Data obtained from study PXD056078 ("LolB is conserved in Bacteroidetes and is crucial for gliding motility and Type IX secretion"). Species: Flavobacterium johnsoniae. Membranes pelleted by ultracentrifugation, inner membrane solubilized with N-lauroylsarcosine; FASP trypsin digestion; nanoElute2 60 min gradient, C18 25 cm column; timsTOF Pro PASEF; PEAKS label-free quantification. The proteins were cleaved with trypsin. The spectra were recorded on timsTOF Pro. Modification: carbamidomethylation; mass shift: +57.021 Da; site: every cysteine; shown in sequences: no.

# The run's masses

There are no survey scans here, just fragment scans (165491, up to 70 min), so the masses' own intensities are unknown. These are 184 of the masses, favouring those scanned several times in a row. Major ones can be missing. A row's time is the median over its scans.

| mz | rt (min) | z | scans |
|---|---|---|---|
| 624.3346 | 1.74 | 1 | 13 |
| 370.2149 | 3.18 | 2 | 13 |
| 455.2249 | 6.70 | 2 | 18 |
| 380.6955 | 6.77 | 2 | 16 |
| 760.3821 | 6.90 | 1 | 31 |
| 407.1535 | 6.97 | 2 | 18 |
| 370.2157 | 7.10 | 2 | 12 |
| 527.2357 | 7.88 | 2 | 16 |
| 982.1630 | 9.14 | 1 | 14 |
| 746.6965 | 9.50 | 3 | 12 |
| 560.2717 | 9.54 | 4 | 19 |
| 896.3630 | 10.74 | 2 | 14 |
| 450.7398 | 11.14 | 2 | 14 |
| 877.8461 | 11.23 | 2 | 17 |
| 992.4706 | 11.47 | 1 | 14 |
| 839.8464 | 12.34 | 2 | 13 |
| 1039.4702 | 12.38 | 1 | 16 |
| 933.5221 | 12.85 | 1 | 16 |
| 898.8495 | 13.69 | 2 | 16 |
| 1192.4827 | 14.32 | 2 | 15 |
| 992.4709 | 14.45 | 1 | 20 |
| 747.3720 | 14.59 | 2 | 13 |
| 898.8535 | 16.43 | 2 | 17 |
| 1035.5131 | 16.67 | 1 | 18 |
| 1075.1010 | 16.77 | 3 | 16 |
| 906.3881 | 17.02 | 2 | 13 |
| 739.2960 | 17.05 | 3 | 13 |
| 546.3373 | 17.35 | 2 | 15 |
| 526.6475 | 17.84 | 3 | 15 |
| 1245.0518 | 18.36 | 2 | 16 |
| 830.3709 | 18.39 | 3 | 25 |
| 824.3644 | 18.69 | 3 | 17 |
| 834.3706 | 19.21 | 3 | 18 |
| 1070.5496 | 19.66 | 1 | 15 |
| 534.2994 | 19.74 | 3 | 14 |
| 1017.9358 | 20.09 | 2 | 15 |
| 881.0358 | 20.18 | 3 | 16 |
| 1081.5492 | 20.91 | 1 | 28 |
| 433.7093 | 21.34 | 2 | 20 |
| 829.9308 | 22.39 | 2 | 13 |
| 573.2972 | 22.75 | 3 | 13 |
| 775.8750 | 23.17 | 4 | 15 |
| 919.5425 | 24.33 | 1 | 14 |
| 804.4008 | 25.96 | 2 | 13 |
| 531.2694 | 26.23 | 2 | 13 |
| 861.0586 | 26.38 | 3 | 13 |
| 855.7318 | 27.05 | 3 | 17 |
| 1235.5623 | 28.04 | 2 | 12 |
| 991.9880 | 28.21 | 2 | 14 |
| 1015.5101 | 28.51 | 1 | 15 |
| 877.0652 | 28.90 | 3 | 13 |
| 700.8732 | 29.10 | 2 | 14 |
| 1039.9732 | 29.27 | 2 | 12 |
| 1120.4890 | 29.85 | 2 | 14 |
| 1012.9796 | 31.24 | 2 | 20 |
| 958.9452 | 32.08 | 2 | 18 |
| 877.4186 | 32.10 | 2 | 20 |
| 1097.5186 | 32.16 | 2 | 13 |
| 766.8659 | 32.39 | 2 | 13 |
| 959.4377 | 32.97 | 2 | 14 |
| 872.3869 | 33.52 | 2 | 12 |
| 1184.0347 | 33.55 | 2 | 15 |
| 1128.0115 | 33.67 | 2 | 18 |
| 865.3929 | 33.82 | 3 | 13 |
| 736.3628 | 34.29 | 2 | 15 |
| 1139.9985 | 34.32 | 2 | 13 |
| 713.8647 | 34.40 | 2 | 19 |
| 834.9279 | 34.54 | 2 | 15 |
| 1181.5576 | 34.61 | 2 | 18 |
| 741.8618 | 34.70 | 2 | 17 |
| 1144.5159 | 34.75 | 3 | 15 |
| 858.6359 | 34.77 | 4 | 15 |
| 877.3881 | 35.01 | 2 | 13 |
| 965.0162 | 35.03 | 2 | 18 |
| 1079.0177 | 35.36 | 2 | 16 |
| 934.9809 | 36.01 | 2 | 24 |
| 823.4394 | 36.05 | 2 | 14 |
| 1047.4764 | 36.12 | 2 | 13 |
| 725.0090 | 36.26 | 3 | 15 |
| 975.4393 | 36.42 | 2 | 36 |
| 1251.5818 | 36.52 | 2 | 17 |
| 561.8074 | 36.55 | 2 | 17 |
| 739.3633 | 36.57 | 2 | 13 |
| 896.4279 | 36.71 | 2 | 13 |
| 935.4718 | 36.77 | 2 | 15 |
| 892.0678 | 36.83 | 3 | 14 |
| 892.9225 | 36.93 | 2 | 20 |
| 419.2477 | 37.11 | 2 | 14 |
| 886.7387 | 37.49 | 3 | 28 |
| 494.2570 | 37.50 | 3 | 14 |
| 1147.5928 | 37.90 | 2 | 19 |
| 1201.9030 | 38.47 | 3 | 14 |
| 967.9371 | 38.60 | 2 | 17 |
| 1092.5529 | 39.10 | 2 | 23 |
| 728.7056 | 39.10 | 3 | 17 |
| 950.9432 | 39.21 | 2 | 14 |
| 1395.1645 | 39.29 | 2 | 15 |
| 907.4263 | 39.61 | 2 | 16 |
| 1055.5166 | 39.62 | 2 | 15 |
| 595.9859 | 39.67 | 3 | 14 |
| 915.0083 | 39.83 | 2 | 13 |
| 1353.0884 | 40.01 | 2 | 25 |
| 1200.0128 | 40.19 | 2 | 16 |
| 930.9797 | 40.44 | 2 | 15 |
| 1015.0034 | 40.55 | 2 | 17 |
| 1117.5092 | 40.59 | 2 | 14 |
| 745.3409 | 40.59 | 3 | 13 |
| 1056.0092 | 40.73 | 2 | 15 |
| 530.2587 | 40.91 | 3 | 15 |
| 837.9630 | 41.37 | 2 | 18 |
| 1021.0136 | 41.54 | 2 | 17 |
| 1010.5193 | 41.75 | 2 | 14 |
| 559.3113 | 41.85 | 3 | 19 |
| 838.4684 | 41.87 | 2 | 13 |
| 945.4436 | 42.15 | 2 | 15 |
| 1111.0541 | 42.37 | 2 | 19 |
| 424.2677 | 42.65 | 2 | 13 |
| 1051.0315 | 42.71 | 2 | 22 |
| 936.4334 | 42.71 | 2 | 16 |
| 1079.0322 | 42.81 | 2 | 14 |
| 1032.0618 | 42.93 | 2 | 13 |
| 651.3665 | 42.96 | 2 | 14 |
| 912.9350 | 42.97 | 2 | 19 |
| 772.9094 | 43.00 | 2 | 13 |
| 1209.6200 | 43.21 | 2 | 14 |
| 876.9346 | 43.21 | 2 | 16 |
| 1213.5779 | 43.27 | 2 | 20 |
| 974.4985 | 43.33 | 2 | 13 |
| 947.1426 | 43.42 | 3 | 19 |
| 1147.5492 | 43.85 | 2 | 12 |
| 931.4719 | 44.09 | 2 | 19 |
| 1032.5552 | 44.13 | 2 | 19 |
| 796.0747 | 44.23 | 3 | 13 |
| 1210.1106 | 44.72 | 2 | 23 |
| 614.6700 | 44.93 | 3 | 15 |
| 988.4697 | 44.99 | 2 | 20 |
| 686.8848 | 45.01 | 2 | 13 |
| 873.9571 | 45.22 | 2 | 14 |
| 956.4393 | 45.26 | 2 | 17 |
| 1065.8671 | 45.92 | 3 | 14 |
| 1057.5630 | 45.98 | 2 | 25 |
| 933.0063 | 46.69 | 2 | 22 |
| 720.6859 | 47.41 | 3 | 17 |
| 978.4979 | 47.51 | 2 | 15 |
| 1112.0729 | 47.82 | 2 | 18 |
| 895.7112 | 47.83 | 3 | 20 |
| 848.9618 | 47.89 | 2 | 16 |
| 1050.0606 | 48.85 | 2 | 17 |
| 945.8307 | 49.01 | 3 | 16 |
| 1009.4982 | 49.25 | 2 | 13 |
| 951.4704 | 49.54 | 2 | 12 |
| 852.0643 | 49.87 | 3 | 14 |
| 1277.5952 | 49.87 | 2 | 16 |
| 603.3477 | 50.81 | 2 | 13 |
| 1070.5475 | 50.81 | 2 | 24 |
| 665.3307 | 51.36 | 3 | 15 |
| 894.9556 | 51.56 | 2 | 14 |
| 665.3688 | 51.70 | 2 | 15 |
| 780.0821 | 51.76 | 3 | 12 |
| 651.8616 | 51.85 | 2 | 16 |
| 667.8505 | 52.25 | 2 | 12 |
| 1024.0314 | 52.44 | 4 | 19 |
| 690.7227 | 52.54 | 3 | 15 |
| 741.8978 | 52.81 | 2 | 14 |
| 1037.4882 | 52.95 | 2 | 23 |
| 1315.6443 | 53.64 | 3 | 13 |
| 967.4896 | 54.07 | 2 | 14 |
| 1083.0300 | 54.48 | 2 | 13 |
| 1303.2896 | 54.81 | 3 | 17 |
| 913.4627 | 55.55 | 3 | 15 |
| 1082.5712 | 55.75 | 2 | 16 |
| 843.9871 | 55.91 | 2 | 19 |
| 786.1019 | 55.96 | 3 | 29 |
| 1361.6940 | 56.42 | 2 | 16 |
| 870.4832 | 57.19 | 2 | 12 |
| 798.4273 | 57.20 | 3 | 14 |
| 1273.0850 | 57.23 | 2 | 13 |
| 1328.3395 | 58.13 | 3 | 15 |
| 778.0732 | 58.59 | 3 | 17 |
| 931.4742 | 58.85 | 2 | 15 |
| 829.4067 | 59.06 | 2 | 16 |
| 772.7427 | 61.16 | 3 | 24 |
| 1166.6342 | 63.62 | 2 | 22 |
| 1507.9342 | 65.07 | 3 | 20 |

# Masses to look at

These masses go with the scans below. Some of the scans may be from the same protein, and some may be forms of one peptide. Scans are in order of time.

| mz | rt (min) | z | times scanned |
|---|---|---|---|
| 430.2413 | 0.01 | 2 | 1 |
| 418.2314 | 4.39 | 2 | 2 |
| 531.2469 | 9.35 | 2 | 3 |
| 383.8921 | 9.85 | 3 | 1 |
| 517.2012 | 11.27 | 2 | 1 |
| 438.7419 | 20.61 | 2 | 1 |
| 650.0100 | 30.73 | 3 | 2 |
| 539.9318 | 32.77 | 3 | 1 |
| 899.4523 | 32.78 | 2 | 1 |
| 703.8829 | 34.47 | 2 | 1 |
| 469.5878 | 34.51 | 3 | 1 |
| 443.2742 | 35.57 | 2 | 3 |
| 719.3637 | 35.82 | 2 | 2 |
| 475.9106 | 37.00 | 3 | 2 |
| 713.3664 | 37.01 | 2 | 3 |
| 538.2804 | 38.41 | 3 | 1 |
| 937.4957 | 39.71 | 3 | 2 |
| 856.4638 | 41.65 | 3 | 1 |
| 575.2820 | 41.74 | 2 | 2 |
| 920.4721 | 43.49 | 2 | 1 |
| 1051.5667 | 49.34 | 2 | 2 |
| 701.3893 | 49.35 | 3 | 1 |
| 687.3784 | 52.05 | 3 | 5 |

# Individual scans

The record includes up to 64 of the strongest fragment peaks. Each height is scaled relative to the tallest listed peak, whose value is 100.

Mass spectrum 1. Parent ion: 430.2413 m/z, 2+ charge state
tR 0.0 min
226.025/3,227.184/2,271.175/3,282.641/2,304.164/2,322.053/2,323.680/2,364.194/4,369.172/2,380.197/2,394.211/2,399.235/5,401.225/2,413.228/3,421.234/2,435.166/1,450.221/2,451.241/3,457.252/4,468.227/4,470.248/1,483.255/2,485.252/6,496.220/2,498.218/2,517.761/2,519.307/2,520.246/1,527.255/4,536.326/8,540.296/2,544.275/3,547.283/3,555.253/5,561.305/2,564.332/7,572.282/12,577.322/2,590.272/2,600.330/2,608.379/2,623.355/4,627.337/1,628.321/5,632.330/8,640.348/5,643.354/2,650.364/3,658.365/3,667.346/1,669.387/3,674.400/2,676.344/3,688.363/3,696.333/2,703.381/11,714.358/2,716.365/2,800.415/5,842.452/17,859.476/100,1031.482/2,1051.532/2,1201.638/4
Leading candidate: RAAGESIR
ID confidence: 98%
Peak assignments: 468.227 b5-NH3+; 485.252 b5+; 544.275 y5-NH3+; 555.253 b6-NH3+; 561.305 y5+; 572.282 b6+; 703.381 y7+

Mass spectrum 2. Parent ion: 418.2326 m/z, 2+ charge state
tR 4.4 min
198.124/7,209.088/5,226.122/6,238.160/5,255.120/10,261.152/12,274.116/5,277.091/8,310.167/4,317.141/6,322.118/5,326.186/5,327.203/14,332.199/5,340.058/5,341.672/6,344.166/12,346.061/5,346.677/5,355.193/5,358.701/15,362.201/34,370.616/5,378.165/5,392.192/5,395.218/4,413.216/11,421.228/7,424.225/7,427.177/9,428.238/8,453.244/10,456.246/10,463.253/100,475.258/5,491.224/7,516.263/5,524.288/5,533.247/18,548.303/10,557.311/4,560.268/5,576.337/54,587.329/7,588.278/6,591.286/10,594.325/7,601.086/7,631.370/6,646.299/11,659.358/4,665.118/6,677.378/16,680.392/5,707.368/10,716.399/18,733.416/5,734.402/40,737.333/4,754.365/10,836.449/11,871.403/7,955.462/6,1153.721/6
Leading candidate: TGTITTNK
ID confidence: 99%
Peak assignments: 261.152 y2+; 355.193 b4-H2O+; 358.701 y7-H2O++; 362.201 y3+; 456.246 b5-H2O+; 463.253 y4+; 576.337 y5+; 677.378 y6+; 716.399 y7-H2O+; 734.402 y7+

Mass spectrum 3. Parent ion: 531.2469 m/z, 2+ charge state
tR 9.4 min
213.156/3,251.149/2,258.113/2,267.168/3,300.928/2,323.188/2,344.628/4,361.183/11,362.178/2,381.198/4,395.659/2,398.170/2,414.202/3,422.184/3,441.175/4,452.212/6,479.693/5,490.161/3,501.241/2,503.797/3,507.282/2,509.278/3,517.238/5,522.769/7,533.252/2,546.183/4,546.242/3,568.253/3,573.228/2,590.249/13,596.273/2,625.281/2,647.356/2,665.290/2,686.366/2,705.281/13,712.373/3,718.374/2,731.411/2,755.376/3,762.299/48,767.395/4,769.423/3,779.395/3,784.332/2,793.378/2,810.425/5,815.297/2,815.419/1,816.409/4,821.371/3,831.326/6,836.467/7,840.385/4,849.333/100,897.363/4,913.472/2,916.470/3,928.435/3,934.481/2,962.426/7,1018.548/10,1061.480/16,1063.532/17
Leading candidate: VLSGDNDGER
ID confidence: 99%
Peak assignments: 213.156 b2+; 344.628 y6-NH3++; 361.183 y3+; 573.228 y5-NH3+; 590.249 y5+; 705.281 y6+; 762.299 y7+; 831.326 y8-H2O+; 849.333 y8+; 962.426 y9+; 1061.480 prec+

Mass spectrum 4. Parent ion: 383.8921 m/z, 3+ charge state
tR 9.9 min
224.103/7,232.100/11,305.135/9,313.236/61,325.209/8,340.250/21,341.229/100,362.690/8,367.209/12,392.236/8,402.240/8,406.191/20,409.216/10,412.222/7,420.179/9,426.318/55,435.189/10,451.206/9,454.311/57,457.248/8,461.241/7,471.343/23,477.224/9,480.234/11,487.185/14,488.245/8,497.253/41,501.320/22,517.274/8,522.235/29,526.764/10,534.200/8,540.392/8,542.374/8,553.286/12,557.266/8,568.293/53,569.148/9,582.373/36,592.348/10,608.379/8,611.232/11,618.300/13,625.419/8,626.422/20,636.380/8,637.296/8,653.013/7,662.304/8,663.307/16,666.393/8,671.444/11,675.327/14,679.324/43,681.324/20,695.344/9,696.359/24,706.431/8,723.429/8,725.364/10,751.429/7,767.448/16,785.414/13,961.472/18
Leading candidate: RALIQANHAR
ID confidence: 99%
Peak assignments: 313.236 a3+; 341.229 b3+; 426.318 a4+; 451.206 QANH internal; 454.311 b4+; 480.234 y4-NH3+; 497.253 y4+; 568.293 y5+; 582.373 b5+; 636.380 b6-NH3+; 679.324 y6-NH3+; 696.359 y6+; 767.448 b7+

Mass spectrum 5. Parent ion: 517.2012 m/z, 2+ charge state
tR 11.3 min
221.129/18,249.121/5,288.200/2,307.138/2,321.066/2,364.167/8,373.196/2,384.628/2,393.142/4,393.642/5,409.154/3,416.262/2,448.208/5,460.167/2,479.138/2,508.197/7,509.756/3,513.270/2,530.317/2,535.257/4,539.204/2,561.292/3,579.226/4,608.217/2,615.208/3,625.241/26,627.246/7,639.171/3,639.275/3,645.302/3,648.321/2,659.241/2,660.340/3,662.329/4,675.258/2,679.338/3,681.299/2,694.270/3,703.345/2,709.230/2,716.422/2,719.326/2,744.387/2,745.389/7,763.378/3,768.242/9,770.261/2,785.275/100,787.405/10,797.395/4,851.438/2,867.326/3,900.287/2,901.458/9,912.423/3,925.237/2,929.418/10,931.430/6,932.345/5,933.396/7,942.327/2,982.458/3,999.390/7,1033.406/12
Leading candidate: TFCCTGCK
ID confidence: 99%
Peak assignments: 221.129 a2+; 249.121 b2+; 307.138 y2+; 321.066 CC internal; 364.167 y3+; 384.628 y6-NH3++; 393.142 y6++; 409.154 b3+; 479.138 CCTG internal; 508.197 prec-H2O++; 608.217 y5-NH3+; 625.241 y5+; 709.230 b6-H2O+; 768.242 y6-NH3+; 785.275 y6+; 932.345 y7+

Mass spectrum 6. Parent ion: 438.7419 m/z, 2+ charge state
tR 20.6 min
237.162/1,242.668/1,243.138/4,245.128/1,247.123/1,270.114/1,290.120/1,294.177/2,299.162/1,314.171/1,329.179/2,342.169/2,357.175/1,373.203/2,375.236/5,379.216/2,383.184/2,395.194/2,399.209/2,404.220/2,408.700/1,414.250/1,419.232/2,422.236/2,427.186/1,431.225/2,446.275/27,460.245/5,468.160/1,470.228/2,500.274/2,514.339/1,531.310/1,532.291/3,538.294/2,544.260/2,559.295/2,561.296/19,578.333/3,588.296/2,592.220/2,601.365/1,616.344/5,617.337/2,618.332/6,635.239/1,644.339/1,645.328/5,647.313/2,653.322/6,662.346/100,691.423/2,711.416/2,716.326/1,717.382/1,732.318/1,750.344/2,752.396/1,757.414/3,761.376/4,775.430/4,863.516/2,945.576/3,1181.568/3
Leading candidate: TITDAISR
ID confidence: 99%
Peak assignments: 245.128 y2-NH3+; 375.236 y3+; 379.216 y7-H2O++; 446.275 y4+; 561.296 y5+; 644.339 y6-H2O+; 645.328 y6-NH3+; 662.346 y6+; 757.414 y7-H2O+; 775.430 y7+

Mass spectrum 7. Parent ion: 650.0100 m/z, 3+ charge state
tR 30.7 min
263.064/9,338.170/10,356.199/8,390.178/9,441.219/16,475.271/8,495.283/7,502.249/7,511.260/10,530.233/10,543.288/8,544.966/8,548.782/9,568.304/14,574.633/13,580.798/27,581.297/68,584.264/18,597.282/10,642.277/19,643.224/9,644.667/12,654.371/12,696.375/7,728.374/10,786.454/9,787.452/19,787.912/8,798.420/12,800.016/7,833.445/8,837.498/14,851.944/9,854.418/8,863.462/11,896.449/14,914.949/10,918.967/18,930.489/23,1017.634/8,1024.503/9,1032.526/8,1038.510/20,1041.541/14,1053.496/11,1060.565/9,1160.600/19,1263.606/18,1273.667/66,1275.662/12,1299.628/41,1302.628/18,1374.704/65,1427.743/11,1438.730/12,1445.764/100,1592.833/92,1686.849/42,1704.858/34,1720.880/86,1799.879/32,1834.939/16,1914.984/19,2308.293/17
Leading candidate: LNQFATITEGSGPSKLER
ID confidence: 99%
Peak assignments: 356.199 b3+; 390.178 NQF internal; 580.798 y11++; 786.454 y7+; 787.912 y15-H2O++; 851.944 y16-H2O++; 930.489 y9+; 1041.541 y10-H2O+; 1160.600 y11+; 1273.667 y12+; 1299.628 b13-NH3+; 1374.704 y13+; 1427.743 y14-H2O+; 1445.764 y14+; 1592.833 y15+; 1720.880 y16+; 1834.939 y17+

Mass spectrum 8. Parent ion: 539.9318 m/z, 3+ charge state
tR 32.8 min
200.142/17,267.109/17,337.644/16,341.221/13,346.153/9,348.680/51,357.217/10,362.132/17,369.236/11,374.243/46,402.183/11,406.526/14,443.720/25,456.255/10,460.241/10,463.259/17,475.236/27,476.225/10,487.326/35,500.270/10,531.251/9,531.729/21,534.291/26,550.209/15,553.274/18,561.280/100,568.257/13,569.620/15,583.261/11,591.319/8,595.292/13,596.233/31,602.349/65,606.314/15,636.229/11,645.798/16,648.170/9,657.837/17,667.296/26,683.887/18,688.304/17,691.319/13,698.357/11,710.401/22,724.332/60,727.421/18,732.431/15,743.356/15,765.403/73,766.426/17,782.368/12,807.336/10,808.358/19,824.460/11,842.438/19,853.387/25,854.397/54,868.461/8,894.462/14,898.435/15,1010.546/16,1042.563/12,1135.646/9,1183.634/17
Leading candidate: FRAGEYEYDINIK
ID confidence: 99%
Peak assignments: 341.221 INI internal; 357.217 y3-NH3+; 374.243 y3+; 487.326 y4+; 561.280 b5+; 602.349 y5+; 724.332 b6+; 765.403 y6+; 853.387 b7+; 894.462 y7+

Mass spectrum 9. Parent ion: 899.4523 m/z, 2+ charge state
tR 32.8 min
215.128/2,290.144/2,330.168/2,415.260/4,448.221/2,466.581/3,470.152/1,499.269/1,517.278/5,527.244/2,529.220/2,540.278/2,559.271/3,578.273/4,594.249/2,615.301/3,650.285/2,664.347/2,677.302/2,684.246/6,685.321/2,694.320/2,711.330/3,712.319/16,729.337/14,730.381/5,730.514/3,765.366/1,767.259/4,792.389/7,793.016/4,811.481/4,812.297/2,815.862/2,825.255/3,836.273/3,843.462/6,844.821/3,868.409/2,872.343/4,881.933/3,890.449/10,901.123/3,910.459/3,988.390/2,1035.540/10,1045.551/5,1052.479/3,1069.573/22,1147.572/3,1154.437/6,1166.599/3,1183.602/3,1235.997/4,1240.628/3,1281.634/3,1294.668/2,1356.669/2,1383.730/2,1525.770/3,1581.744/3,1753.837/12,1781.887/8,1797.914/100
Leading candidate: LTVEDGNPEINVQVDR
ID confidence: 99%
Peak assignments: 290.144 y2+; 330.168 TVE internal; 499.269 y4-H2O+; 517.278 y4+; 615.301 b6+; 711.330 b7-H2O+; 712.319 b7-NH3+; 729.337 b7+; 730.381 y6+; 792.389 y14++; 843.462 y7+; 890.449 prec-H2O++; 1069.573 y9+; 1166.599 y10-NH3+; 1183.602 y10+; 1240.628 y11+; 1281.634 b12+

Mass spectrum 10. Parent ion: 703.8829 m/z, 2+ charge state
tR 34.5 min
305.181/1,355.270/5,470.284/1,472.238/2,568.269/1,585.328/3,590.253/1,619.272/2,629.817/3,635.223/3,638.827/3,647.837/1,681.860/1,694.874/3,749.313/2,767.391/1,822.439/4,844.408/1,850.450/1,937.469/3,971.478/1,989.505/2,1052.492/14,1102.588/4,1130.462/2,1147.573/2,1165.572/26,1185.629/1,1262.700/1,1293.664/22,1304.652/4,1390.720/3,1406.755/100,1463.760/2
Leading candidate: IKIDDFQEITGK
ID confidence: 99%
Peak assignments: 305.181 y3+; 355.270 b3+; 472.238 KIDD internal; 585.328 b5+; 638.827 y11-NH3++; 694.874 prec-H2O++; 822.439 y7+; 937.469 y8+; 971.478 b8-H2O+; 989.505 b8+; 1052.492 y9+; 1102.588 b9+; 1147.573 y10-H2O+; 1165.572 y10+; 1185.629 b10-H2O+; 1293.664 y11+; 1406.755 prec+

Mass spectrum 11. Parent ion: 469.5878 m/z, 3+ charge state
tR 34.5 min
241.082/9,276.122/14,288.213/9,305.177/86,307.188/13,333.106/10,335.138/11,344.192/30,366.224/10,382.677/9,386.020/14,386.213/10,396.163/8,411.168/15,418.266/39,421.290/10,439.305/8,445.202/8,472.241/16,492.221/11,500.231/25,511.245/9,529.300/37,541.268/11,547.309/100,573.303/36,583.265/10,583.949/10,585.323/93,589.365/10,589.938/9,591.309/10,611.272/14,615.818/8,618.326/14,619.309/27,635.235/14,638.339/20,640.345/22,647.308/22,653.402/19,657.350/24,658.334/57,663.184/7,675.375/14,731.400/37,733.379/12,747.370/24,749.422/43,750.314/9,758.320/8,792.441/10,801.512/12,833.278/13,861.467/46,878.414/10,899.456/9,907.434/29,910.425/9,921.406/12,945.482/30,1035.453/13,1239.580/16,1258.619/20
Leading candidate: IKIDDFQEITGK
ID confidence: 90%
Peak assignments: 305.177 y3+; 418.266 y4+; 472.241 KIDD internal; 529.300 y5-H2O+; 547.309 y5+; 585.323 b5+; 638.339 y11-H2O++; 657.350 y6-H2O+; 658.334 y6-NH3+; 675.375 y6+; 1035.453 y9-NH3+

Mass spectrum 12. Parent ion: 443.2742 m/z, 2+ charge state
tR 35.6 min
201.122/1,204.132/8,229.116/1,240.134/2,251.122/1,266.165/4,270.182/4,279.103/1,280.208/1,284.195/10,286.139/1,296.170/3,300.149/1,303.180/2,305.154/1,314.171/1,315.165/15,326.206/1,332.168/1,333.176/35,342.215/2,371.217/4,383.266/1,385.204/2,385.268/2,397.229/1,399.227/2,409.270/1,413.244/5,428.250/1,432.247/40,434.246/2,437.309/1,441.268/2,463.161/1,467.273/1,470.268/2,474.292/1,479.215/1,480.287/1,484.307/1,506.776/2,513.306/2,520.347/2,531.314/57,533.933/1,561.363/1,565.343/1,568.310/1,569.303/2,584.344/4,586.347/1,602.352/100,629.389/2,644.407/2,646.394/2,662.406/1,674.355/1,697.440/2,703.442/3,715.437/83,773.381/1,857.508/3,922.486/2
Leading candidate: GILAVVEGK
ID confidence: 99%
Peak assignments: 204.132 y2+; 266.165 y5++; 270.182 AVV internal; 284.195 b3+; 286.139 VEG internal; 315.165 y3-H2O+; 333.176 y3+; 383.266 LAVV internal; 399.227 AVVE internal; 432.247 y4+; 513.306 y5-H2O+; 531.314 y5+; 584.344 y6-H2O+; 602.352 y6+; 715.437 y7+

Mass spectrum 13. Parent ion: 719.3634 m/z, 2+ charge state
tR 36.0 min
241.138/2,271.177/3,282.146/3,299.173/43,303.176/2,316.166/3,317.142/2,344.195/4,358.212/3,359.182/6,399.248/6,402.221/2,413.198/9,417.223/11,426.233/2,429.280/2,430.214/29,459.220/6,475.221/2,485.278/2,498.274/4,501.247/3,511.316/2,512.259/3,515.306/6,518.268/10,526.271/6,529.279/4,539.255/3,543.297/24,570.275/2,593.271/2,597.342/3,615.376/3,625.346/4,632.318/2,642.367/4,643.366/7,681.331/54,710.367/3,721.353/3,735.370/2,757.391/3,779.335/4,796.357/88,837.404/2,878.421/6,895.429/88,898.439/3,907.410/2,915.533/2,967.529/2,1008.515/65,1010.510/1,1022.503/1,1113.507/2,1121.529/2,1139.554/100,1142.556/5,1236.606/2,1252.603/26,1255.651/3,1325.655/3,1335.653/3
Leading candidate: NAIMLVDYTNQR
ID confidence: 99%
Peak assignments: 271.177 a3+; 282.146 b3-NH3+; 299.173 b3+; 303.176 y2+; 402.221 a4+; 417.223 y3+; 430.214 b4+; 501.247 y4-NH3+; 515.306 a5+; 518.268 y4+; 526.271 b5-NH3+; 543.297 b5+; 570.275 y9++; 625.346 b6-NH3+; 642.367 b6+; 681.331 y5+; 710.367 prec-H2O++; 757.391 b7+; 779.335 y6-NH3+; 796.357 y6+; 895.429 y7+; 1008.515 y8+; 1121.529 y9-H2O+; 1139.554 y9+

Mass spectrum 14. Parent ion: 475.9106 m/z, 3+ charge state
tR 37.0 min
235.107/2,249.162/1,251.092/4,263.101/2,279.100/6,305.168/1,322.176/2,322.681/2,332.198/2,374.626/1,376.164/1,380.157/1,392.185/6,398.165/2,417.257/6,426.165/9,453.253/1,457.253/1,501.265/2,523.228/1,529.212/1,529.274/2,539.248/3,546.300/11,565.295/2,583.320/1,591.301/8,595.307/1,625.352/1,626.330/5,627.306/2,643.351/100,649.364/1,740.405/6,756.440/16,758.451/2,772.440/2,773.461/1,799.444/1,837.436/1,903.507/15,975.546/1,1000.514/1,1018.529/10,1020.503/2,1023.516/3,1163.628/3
Leading candidate: MLYDFLPENKR
ID confidence: 99%
Peak assignments: 235.107 DF-CO internal; 263.101 DF internal; 279.100 YD internal; 322.176 y5++; 392.185 LYD internal; 417.257 y3+; 426.165 YDF internal; 523.228 b4+; 529.274 y4-NH3+; 539.248 LYDF internal; 546.300 y4+; 591.301 y9++; 626.330 y5-NH3+; 643.351 y5+; 756.440 y6+; 903.507 y7+; 1000.514 y8-H2O+; 1018.529 y8+

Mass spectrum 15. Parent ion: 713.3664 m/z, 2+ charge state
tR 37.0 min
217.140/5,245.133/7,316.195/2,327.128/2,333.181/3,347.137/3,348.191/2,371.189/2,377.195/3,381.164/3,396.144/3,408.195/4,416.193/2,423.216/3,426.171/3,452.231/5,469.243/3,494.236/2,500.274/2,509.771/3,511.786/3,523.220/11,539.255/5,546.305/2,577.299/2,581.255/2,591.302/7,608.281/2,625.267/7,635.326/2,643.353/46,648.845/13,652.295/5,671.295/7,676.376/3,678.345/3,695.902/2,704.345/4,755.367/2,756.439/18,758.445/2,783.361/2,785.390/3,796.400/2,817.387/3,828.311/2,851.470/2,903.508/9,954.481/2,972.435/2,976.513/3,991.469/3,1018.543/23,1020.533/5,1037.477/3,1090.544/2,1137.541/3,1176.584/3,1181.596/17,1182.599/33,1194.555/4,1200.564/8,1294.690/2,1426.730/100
The same neutral mass as scan 14, at another charge and at about the same time. Recurring here: scan 14's b4+, y4+, y5+, y6+, y7+, y8+ and y9++.
Leading candidate: MLYDFLPENKR
ID confidence: 99%
Peak assignments: 217.140 a2+; 245.133 b2+; 408.195 b3+; 469.243 PENK internal; 509.771 y8++; 523.220 b4+; 539.255 LYDF internal; 546.305 y4+; 591.302 y9++; 643.353 y5+; 756.439 y6+; 903.508 y7+; 991.469 b8-H2O+; 1018.543 y8+; 1181.596 y9+; 1294.690 y10+

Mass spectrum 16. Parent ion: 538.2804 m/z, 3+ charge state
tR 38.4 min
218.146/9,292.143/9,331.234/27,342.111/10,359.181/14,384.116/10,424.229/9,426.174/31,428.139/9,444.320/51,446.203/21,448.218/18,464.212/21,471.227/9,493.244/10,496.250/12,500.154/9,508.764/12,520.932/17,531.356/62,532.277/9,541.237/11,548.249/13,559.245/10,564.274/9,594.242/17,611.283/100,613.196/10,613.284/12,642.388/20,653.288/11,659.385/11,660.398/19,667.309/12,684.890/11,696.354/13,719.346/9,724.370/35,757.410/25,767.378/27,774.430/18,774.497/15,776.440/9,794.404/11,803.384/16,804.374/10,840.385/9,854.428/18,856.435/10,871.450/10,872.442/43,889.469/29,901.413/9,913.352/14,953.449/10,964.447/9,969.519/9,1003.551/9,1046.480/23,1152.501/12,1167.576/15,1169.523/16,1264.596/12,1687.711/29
Leading candidate: GKYDFLDNESILAK
ID confidence: 99%
Peak assignments: 218.146 y2+; 331.234 y3+; 444.320 y4+; 446.203 b4-H2O+; 464.212 b4+; 531.356 y5+; 532.277 prec-H2O+++; 611.283 b5+; 642.388 y6-H2O+; 660.398 y6+; 724.370 b6+; 757.410 y7-NH3+; 774.430 y7+; 871.450 y8-H2O+; 872.442 y8-NH3+; 889.469 y8+; 953.449 b8+; 1152.501 b10-NH3+; 1169.523 b10+; 1264.596 b11-H2O+

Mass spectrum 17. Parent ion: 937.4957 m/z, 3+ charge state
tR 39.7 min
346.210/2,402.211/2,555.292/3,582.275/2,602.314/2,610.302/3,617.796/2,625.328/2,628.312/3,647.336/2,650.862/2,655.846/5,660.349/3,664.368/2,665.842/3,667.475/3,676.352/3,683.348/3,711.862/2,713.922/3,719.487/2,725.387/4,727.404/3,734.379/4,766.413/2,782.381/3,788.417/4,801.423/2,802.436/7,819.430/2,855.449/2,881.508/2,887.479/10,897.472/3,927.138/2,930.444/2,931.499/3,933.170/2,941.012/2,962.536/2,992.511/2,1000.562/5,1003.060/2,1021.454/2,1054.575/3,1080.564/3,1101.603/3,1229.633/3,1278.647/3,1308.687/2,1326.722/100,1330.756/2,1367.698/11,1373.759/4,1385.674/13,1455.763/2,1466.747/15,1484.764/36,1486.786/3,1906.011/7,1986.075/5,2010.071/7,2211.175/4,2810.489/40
Leading candidate: DKTASVTVQGQNVGVPAGTIVQQWQAK
ID confidence: 90%
Peak assignments: 346.210 y3+; 602.314 b6+; 655.846 b13-H2O++; 660.349 y5+; 734.379 b15-NH3++; 788.417 y6+; 802.436 b8+; 855.449 b18++; 887.479 y7+; 897.472 b19-NH3++; 931.499 prec-H2O+++; 941.012 y18++; 1000.562 y8+; 1054.575 y20++; 1101.603 y9+; 1229.633 b12+; 1326.722 y12+; 1367.698 b14-H2O+; 1466.747 b15-H2O+; 1484.764 b15+; 1906.011 b20-H2O+; 2810.489 prec+

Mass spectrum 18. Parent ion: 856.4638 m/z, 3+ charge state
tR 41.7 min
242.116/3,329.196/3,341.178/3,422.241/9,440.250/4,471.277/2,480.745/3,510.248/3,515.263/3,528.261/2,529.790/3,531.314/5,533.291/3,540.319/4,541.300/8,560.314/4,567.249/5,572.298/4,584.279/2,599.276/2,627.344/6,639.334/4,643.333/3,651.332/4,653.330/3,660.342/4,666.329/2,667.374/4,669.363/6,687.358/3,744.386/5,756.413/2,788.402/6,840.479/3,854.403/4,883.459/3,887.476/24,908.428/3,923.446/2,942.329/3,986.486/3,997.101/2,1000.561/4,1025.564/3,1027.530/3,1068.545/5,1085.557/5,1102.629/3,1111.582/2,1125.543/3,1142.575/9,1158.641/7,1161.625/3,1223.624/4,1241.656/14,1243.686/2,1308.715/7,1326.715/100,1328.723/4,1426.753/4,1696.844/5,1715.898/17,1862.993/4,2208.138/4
Against scan 17, this peptide measures about 243.10 Da lighter. Shared peaks include that scan's y5+, y6+, y7+, y8+ and y12+. Moved by the same mass: scan 17's b15+ to 1241.656 (b13+ here).
Leading candidate: TASVTVQGQNVGVPAGTIVQQWQAK
ID confidence: 90%
Peak assignments: 242.116 b3-H2O+; 341.178 b4-H2O+; 440.250 PAGTI internal; 515.263 y4-NH3+; 541.300 b6-H2O+; 660.342 y5+; 669.363 b7-H2O+; 687.358 b7+; 744.386 b8+; 788.402 y6+; 887.476 y7+; 986.486 b10+; 1000.561 y8+; 1068.545 b11-NH3+; 1085.557 b11+; 1125.543 b12-NH3+; 1142.575 b12+; 1158.641 y10+; 1223.624 b13-H2O+; 1241.656 b13+; 1308.715 y12-H2O+; 1326.715 y12+; 1862.993 y18-H2O+

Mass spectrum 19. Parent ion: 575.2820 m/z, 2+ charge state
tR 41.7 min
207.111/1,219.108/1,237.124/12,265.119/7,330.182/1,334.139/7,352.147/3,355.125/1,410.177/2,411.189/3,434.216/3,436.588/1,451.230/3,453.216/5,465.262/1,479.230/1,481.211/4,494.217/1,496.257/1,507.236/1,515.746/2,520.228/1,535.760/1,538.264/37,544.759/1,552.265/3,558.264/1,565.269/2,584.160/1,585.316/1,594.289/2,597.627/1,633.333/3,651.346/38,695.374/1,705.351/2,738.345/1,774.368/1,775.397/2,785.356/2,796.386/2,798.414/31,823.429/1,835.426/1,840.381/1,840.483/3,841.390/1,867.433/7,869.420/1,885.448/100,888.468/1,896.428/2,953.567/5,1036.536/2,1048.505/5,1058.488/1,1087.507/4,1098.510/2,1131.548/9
Leading candidate: TYSFLSFER
ID confidence: 99%
Peak assignments: 237.124 a2+; 265.119 b2+; 334.139 b3-H2O+; 352.147 b3+; 434.216 y7-H2O++; 451.230 y3+; 481.211 b4-H2O+; 515.746 y8-H2O++; 538.264 y4+; 594.289 b5-H2O+; 633.333 y5-H2O+; 651.346 y5+; 798.414 y6+; 867.433 y7-H2O+; 885.448 y7+; 1048.505 y8+

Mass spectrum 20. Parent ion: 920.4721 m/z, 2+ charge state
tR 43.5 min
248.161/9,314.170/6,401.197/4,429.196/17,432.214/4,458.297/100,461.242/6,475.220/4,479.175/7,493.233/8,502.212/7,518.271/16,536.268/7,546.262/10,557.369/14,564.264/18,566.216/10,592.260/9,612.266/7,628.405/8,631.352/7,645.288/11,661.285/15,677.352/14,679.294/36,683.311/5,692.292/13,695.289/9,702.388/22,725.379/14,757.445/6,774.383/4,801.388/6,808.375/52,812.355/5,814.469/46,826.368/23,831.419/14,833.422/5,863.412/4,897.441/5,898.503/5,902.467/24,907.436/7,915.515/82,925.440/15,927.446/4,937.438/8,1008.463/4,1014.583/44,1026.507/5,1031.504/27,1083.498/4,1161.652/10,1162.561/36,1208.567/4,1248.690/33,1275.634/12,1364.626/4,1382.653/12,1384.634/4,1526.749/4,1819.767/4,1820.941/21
Leading candidate: AEIDYSFVTGEAVPITK
ID confidence: 99%
Peak assignments: 248.161 y2+; 314.170 b3+; 429.196 b4+; 458.297 y4+; 557.369 y5+; 592.260 b5+; 628.405 y6+; 661.285 b6-H2O+; 679.294 b6+; 757.445 y7+; 814.469 y8+; 826.368 b7+; 897.441 a8+; 898.503 y9-NH3+; 907.436 b8-H2O+; 915.515 y9+; 925.440 b8+; 1008.463 b9-H2O+; 1014.583 y10+; 1083.498 b10+; 1161.652 y11+; 1248.690 y12+; 1364.626 b13-H2O+; 1382.653 b13+; 1526.749 y14+
Likely co-fragmented peptide: LADTYLMEAEALGGTGAR, 2+, precursor 919.95. Ions: 518.271 y6+; 564.264 b5+; 631.352 y7+; 677.352 b6+; 702.388 y8+; 902.467 y10+; 937.438 b8+; 1275.634 y13+

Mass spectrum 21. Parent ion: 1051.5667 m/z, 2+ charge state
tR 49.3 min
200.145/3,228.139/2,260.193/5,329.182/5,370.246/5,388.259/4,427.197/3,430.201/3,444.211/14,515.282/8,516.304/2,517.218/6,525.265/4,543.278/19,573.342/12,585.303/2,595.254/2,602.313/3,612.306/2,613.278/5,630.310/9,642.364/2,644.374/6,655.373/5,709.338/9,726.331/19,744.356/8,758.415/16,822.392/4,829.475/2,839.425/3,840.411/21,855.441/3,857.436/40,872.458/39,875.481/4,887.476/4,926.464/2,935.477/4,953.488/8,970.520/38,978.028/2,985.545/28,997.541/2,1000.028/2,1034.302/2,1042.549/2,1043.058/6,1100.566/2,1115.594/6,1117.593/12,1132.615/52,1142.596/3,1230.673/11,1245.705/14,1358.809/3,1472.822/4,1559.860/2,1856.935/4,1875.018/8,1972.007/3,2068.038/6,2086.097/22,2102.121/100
Leading candidate: NITDVSNLIFINNAGQQIK
ID confidence: 99%
Peak assignments: 260.193 y2+; 329.182 b3+; 370.246 y3-H2O+; 388.259 y3+; 444.211 b4+; 515.282 a5+; 525.265 b5-H2O+; 543.278 b5+; 573.342 y5+; 602.313 a6+; 612.306 b6-H2O+; 613.278 b6-NH3+; 630.310 b6+; 644.374 y6+; 744.356 b7+; 758.415 y7+; 839.425 b8-H2O+; 840.411 b8-NH3+; 855.441 y8-NH3+; 857.436 b8+; 872.458 y8+; 887.476 y16++; 953.488 b9-NH3+; 970.520 b9+; 985.545 y9+; 1042.549 prec-H2O++; 1043.058 prec-NH3++; 1100.566 b10-NH3+; 1115.594 y10-NH3+; 1117.593 b10+; 1132.615 y10+; 1230.673 b11+; 1245.705 y11+; 1472.822 y13+; 1559.860 y14+; 1875.018 y17+; 2102.121 prec+

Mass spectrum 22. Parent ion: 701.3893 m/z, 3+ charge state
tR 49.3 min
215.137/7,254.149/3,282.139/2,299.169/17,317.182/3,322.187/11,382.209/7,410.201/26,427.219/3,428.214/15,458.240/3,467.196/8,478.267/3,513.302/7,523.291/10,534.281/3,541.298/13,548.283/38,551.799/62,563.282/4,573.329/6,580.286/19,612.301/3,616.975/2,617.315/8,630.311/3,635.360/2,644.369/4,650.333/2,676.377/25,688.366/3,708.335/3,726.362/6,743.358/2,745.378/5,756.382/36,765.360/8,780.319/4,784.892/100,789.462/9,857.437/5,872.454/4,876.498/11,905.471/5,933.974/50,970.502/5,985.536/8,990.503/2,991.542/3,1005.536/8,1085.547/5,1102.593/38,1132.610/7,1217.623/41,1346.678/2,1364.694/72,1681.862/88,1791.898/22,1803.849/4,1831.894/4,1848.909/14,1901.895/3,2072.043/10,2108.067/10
Same neutral mass as scan 21, at another charge and at about the same time. Shared peaks include that scan's b6+, b8+, b9+, y5+, y6+, y8+, y9+ and y10+.
Leading candidate: NITDVSNLIFINNAGQQIK
ID confidence: 90%
Peak assignments: 428.214 y8-NH3++; 573.329 y5+; 612.301 b6-H2O+; 630.311 b6+; 644.369 y6+; 857.437 b8+; 872.454 y8+; 970.502 b9+; 985.536 y9+; 1132.610 y10+

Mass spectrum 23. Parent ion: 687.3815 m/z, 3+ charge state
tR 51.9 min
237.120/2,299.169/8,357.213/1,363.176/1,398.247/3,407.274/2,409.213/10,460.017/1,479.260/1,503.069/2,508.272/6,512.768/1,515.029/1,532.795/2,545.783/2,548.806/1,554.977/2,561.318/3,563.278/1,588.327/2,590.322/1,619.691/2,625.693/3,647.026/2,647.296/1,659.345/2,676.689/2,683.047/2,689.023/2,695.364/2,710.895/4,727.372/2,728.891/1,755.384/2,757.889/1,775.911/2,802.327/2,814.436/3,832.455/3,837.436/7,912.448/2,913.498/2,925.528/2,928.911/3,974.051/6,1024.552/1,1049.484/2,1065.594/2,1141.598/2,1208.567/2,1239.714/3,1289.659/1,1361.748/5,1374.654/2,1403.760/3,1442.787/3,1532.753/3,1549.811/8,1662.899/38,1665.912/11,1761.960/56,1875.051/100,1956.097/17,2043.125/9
Leading candidate: NALVIEQLDKVDTIVFDK
ID confidence: 99%
Peak assignments: 299.169 b3+; 357.213 LDK internal; 398.247 b4+; 409.213 y3+; 508.272 y4+; 532.795 y9++; 590.322 y10++; 710.895 y12++; 837.436 y7+; 1403.760 y12-NH3+; 1549.811 y13+; 1662.899 y14+; 1761.960 y15+; 1875.051 y16+

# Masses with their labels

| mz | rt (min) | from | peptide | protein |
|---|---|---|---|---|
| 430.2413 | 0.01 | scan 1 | RAAGESIR | Acriflavin resistance protein (A5FKH7) |
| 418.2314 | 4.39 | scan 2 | TGTITTNK | Copper-exporting ATPase (A5FGV9) |
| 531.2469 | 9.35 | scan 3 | VLSGDNDGER | Copper-exporting ATPase (A5FGV9) |
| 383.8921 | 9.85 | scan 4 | RALIQANHAR | Acriflavin resistance protein (A5FKH7) |
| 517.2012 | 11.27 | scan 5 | TFCCTGCK | Copper-exporting ATPase (A5FGV9) |
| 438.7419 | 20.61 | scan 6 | TITDAISR | Copper-exporting ATPase (A5FGV9) |
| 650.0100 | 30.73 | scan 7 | LNQFATITEGSGPSKLER | Acriflavin resistance protein (A5FKH7) |
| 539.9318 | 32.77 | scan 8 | FRAGEYEYDINIK | Acriflavin resistance protein (A5FKH7) |
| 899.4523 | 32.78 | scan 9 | LTVEDGNPEINVQVDR | Acriflavin resistance protein (A5FKH7) |
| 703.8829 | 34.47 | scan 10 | IKIDDFQEITGK | Copper-exporting ATPase (A5FGV9) |
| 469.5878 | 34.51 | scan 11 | IKIDDFQEITGK | Copper-exporting ATPase (A5FGV9) |
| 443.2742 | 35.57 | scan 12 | GILAVVEGK | Copper-exporting ATPase (A5FGV9) |
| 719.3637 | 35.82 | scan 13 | NAIMLVDYTNQR | Acriflavin resistance protein (A5FKH7) |
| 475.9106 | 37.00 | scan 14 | MLYDFLPENKR | Copper-exporting ATPase (A5FGV9) |
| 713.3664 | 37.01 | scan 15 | MLYDFLPENKR | Copper-exporting ATPase (A5FGV9) |
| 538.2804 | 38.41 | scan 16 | GKYDFLDNESILAK | Copper-exporting ATPase (A5FGV9) |
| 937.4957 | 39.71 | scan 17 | DKTASVTVQGQNVGVPAGTIVQQWQAK | Acriflavin resistance protein (A5FKH7) |
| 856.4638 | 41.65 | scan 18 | TASVTVQGQNVGVPAGTIVQQWQAK | Acriflavin resistance protein (A5FKH7) |
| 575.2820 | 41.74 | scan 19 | TYSFLSFER | Copper-exporting ATPase (A5FGV9) |
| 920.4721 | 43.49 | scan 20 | AEIDYSFVTGEAVPITK | Copper-exporting ATPase (A5FGV9) |
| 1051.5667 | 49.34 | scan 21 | NITDVSNLIFINNAGQQIK | Acriflavin resistance protein (A5FKH7) |
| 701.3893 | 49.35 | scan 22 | NITDVSNLIFINNAGQQIK | Acriflavin resistance protein (A5FKH7) |
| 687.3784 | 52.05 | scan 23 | NALVIEQLDKVDTIVFDK | Copper-exporting ATPase (A5FGV9) |

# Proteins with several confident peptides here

- Scans 1, 4, 7, 8, 9, 13, 17, 18, 21 and 22: 9 peptides of Acriflavin resistance protein (Fjoh_1268, A5FKH7). These scans cover residues 708-723, 752-764, 772-808, 810-836 and 932-961 of its 1058 residues.
- Scans 2, 3, 5, 6, 10, 11, 12, 14, 15, 16, 19, 20 and 23: 11 peptides of Copper-exporting ATPase (Fjoh_2536, A5FGV9). These scans cover residues 25-32, 62-75, 287-295, 347-363, 412-419, 484-509, 542-573 and 635-644 of its 795 residues.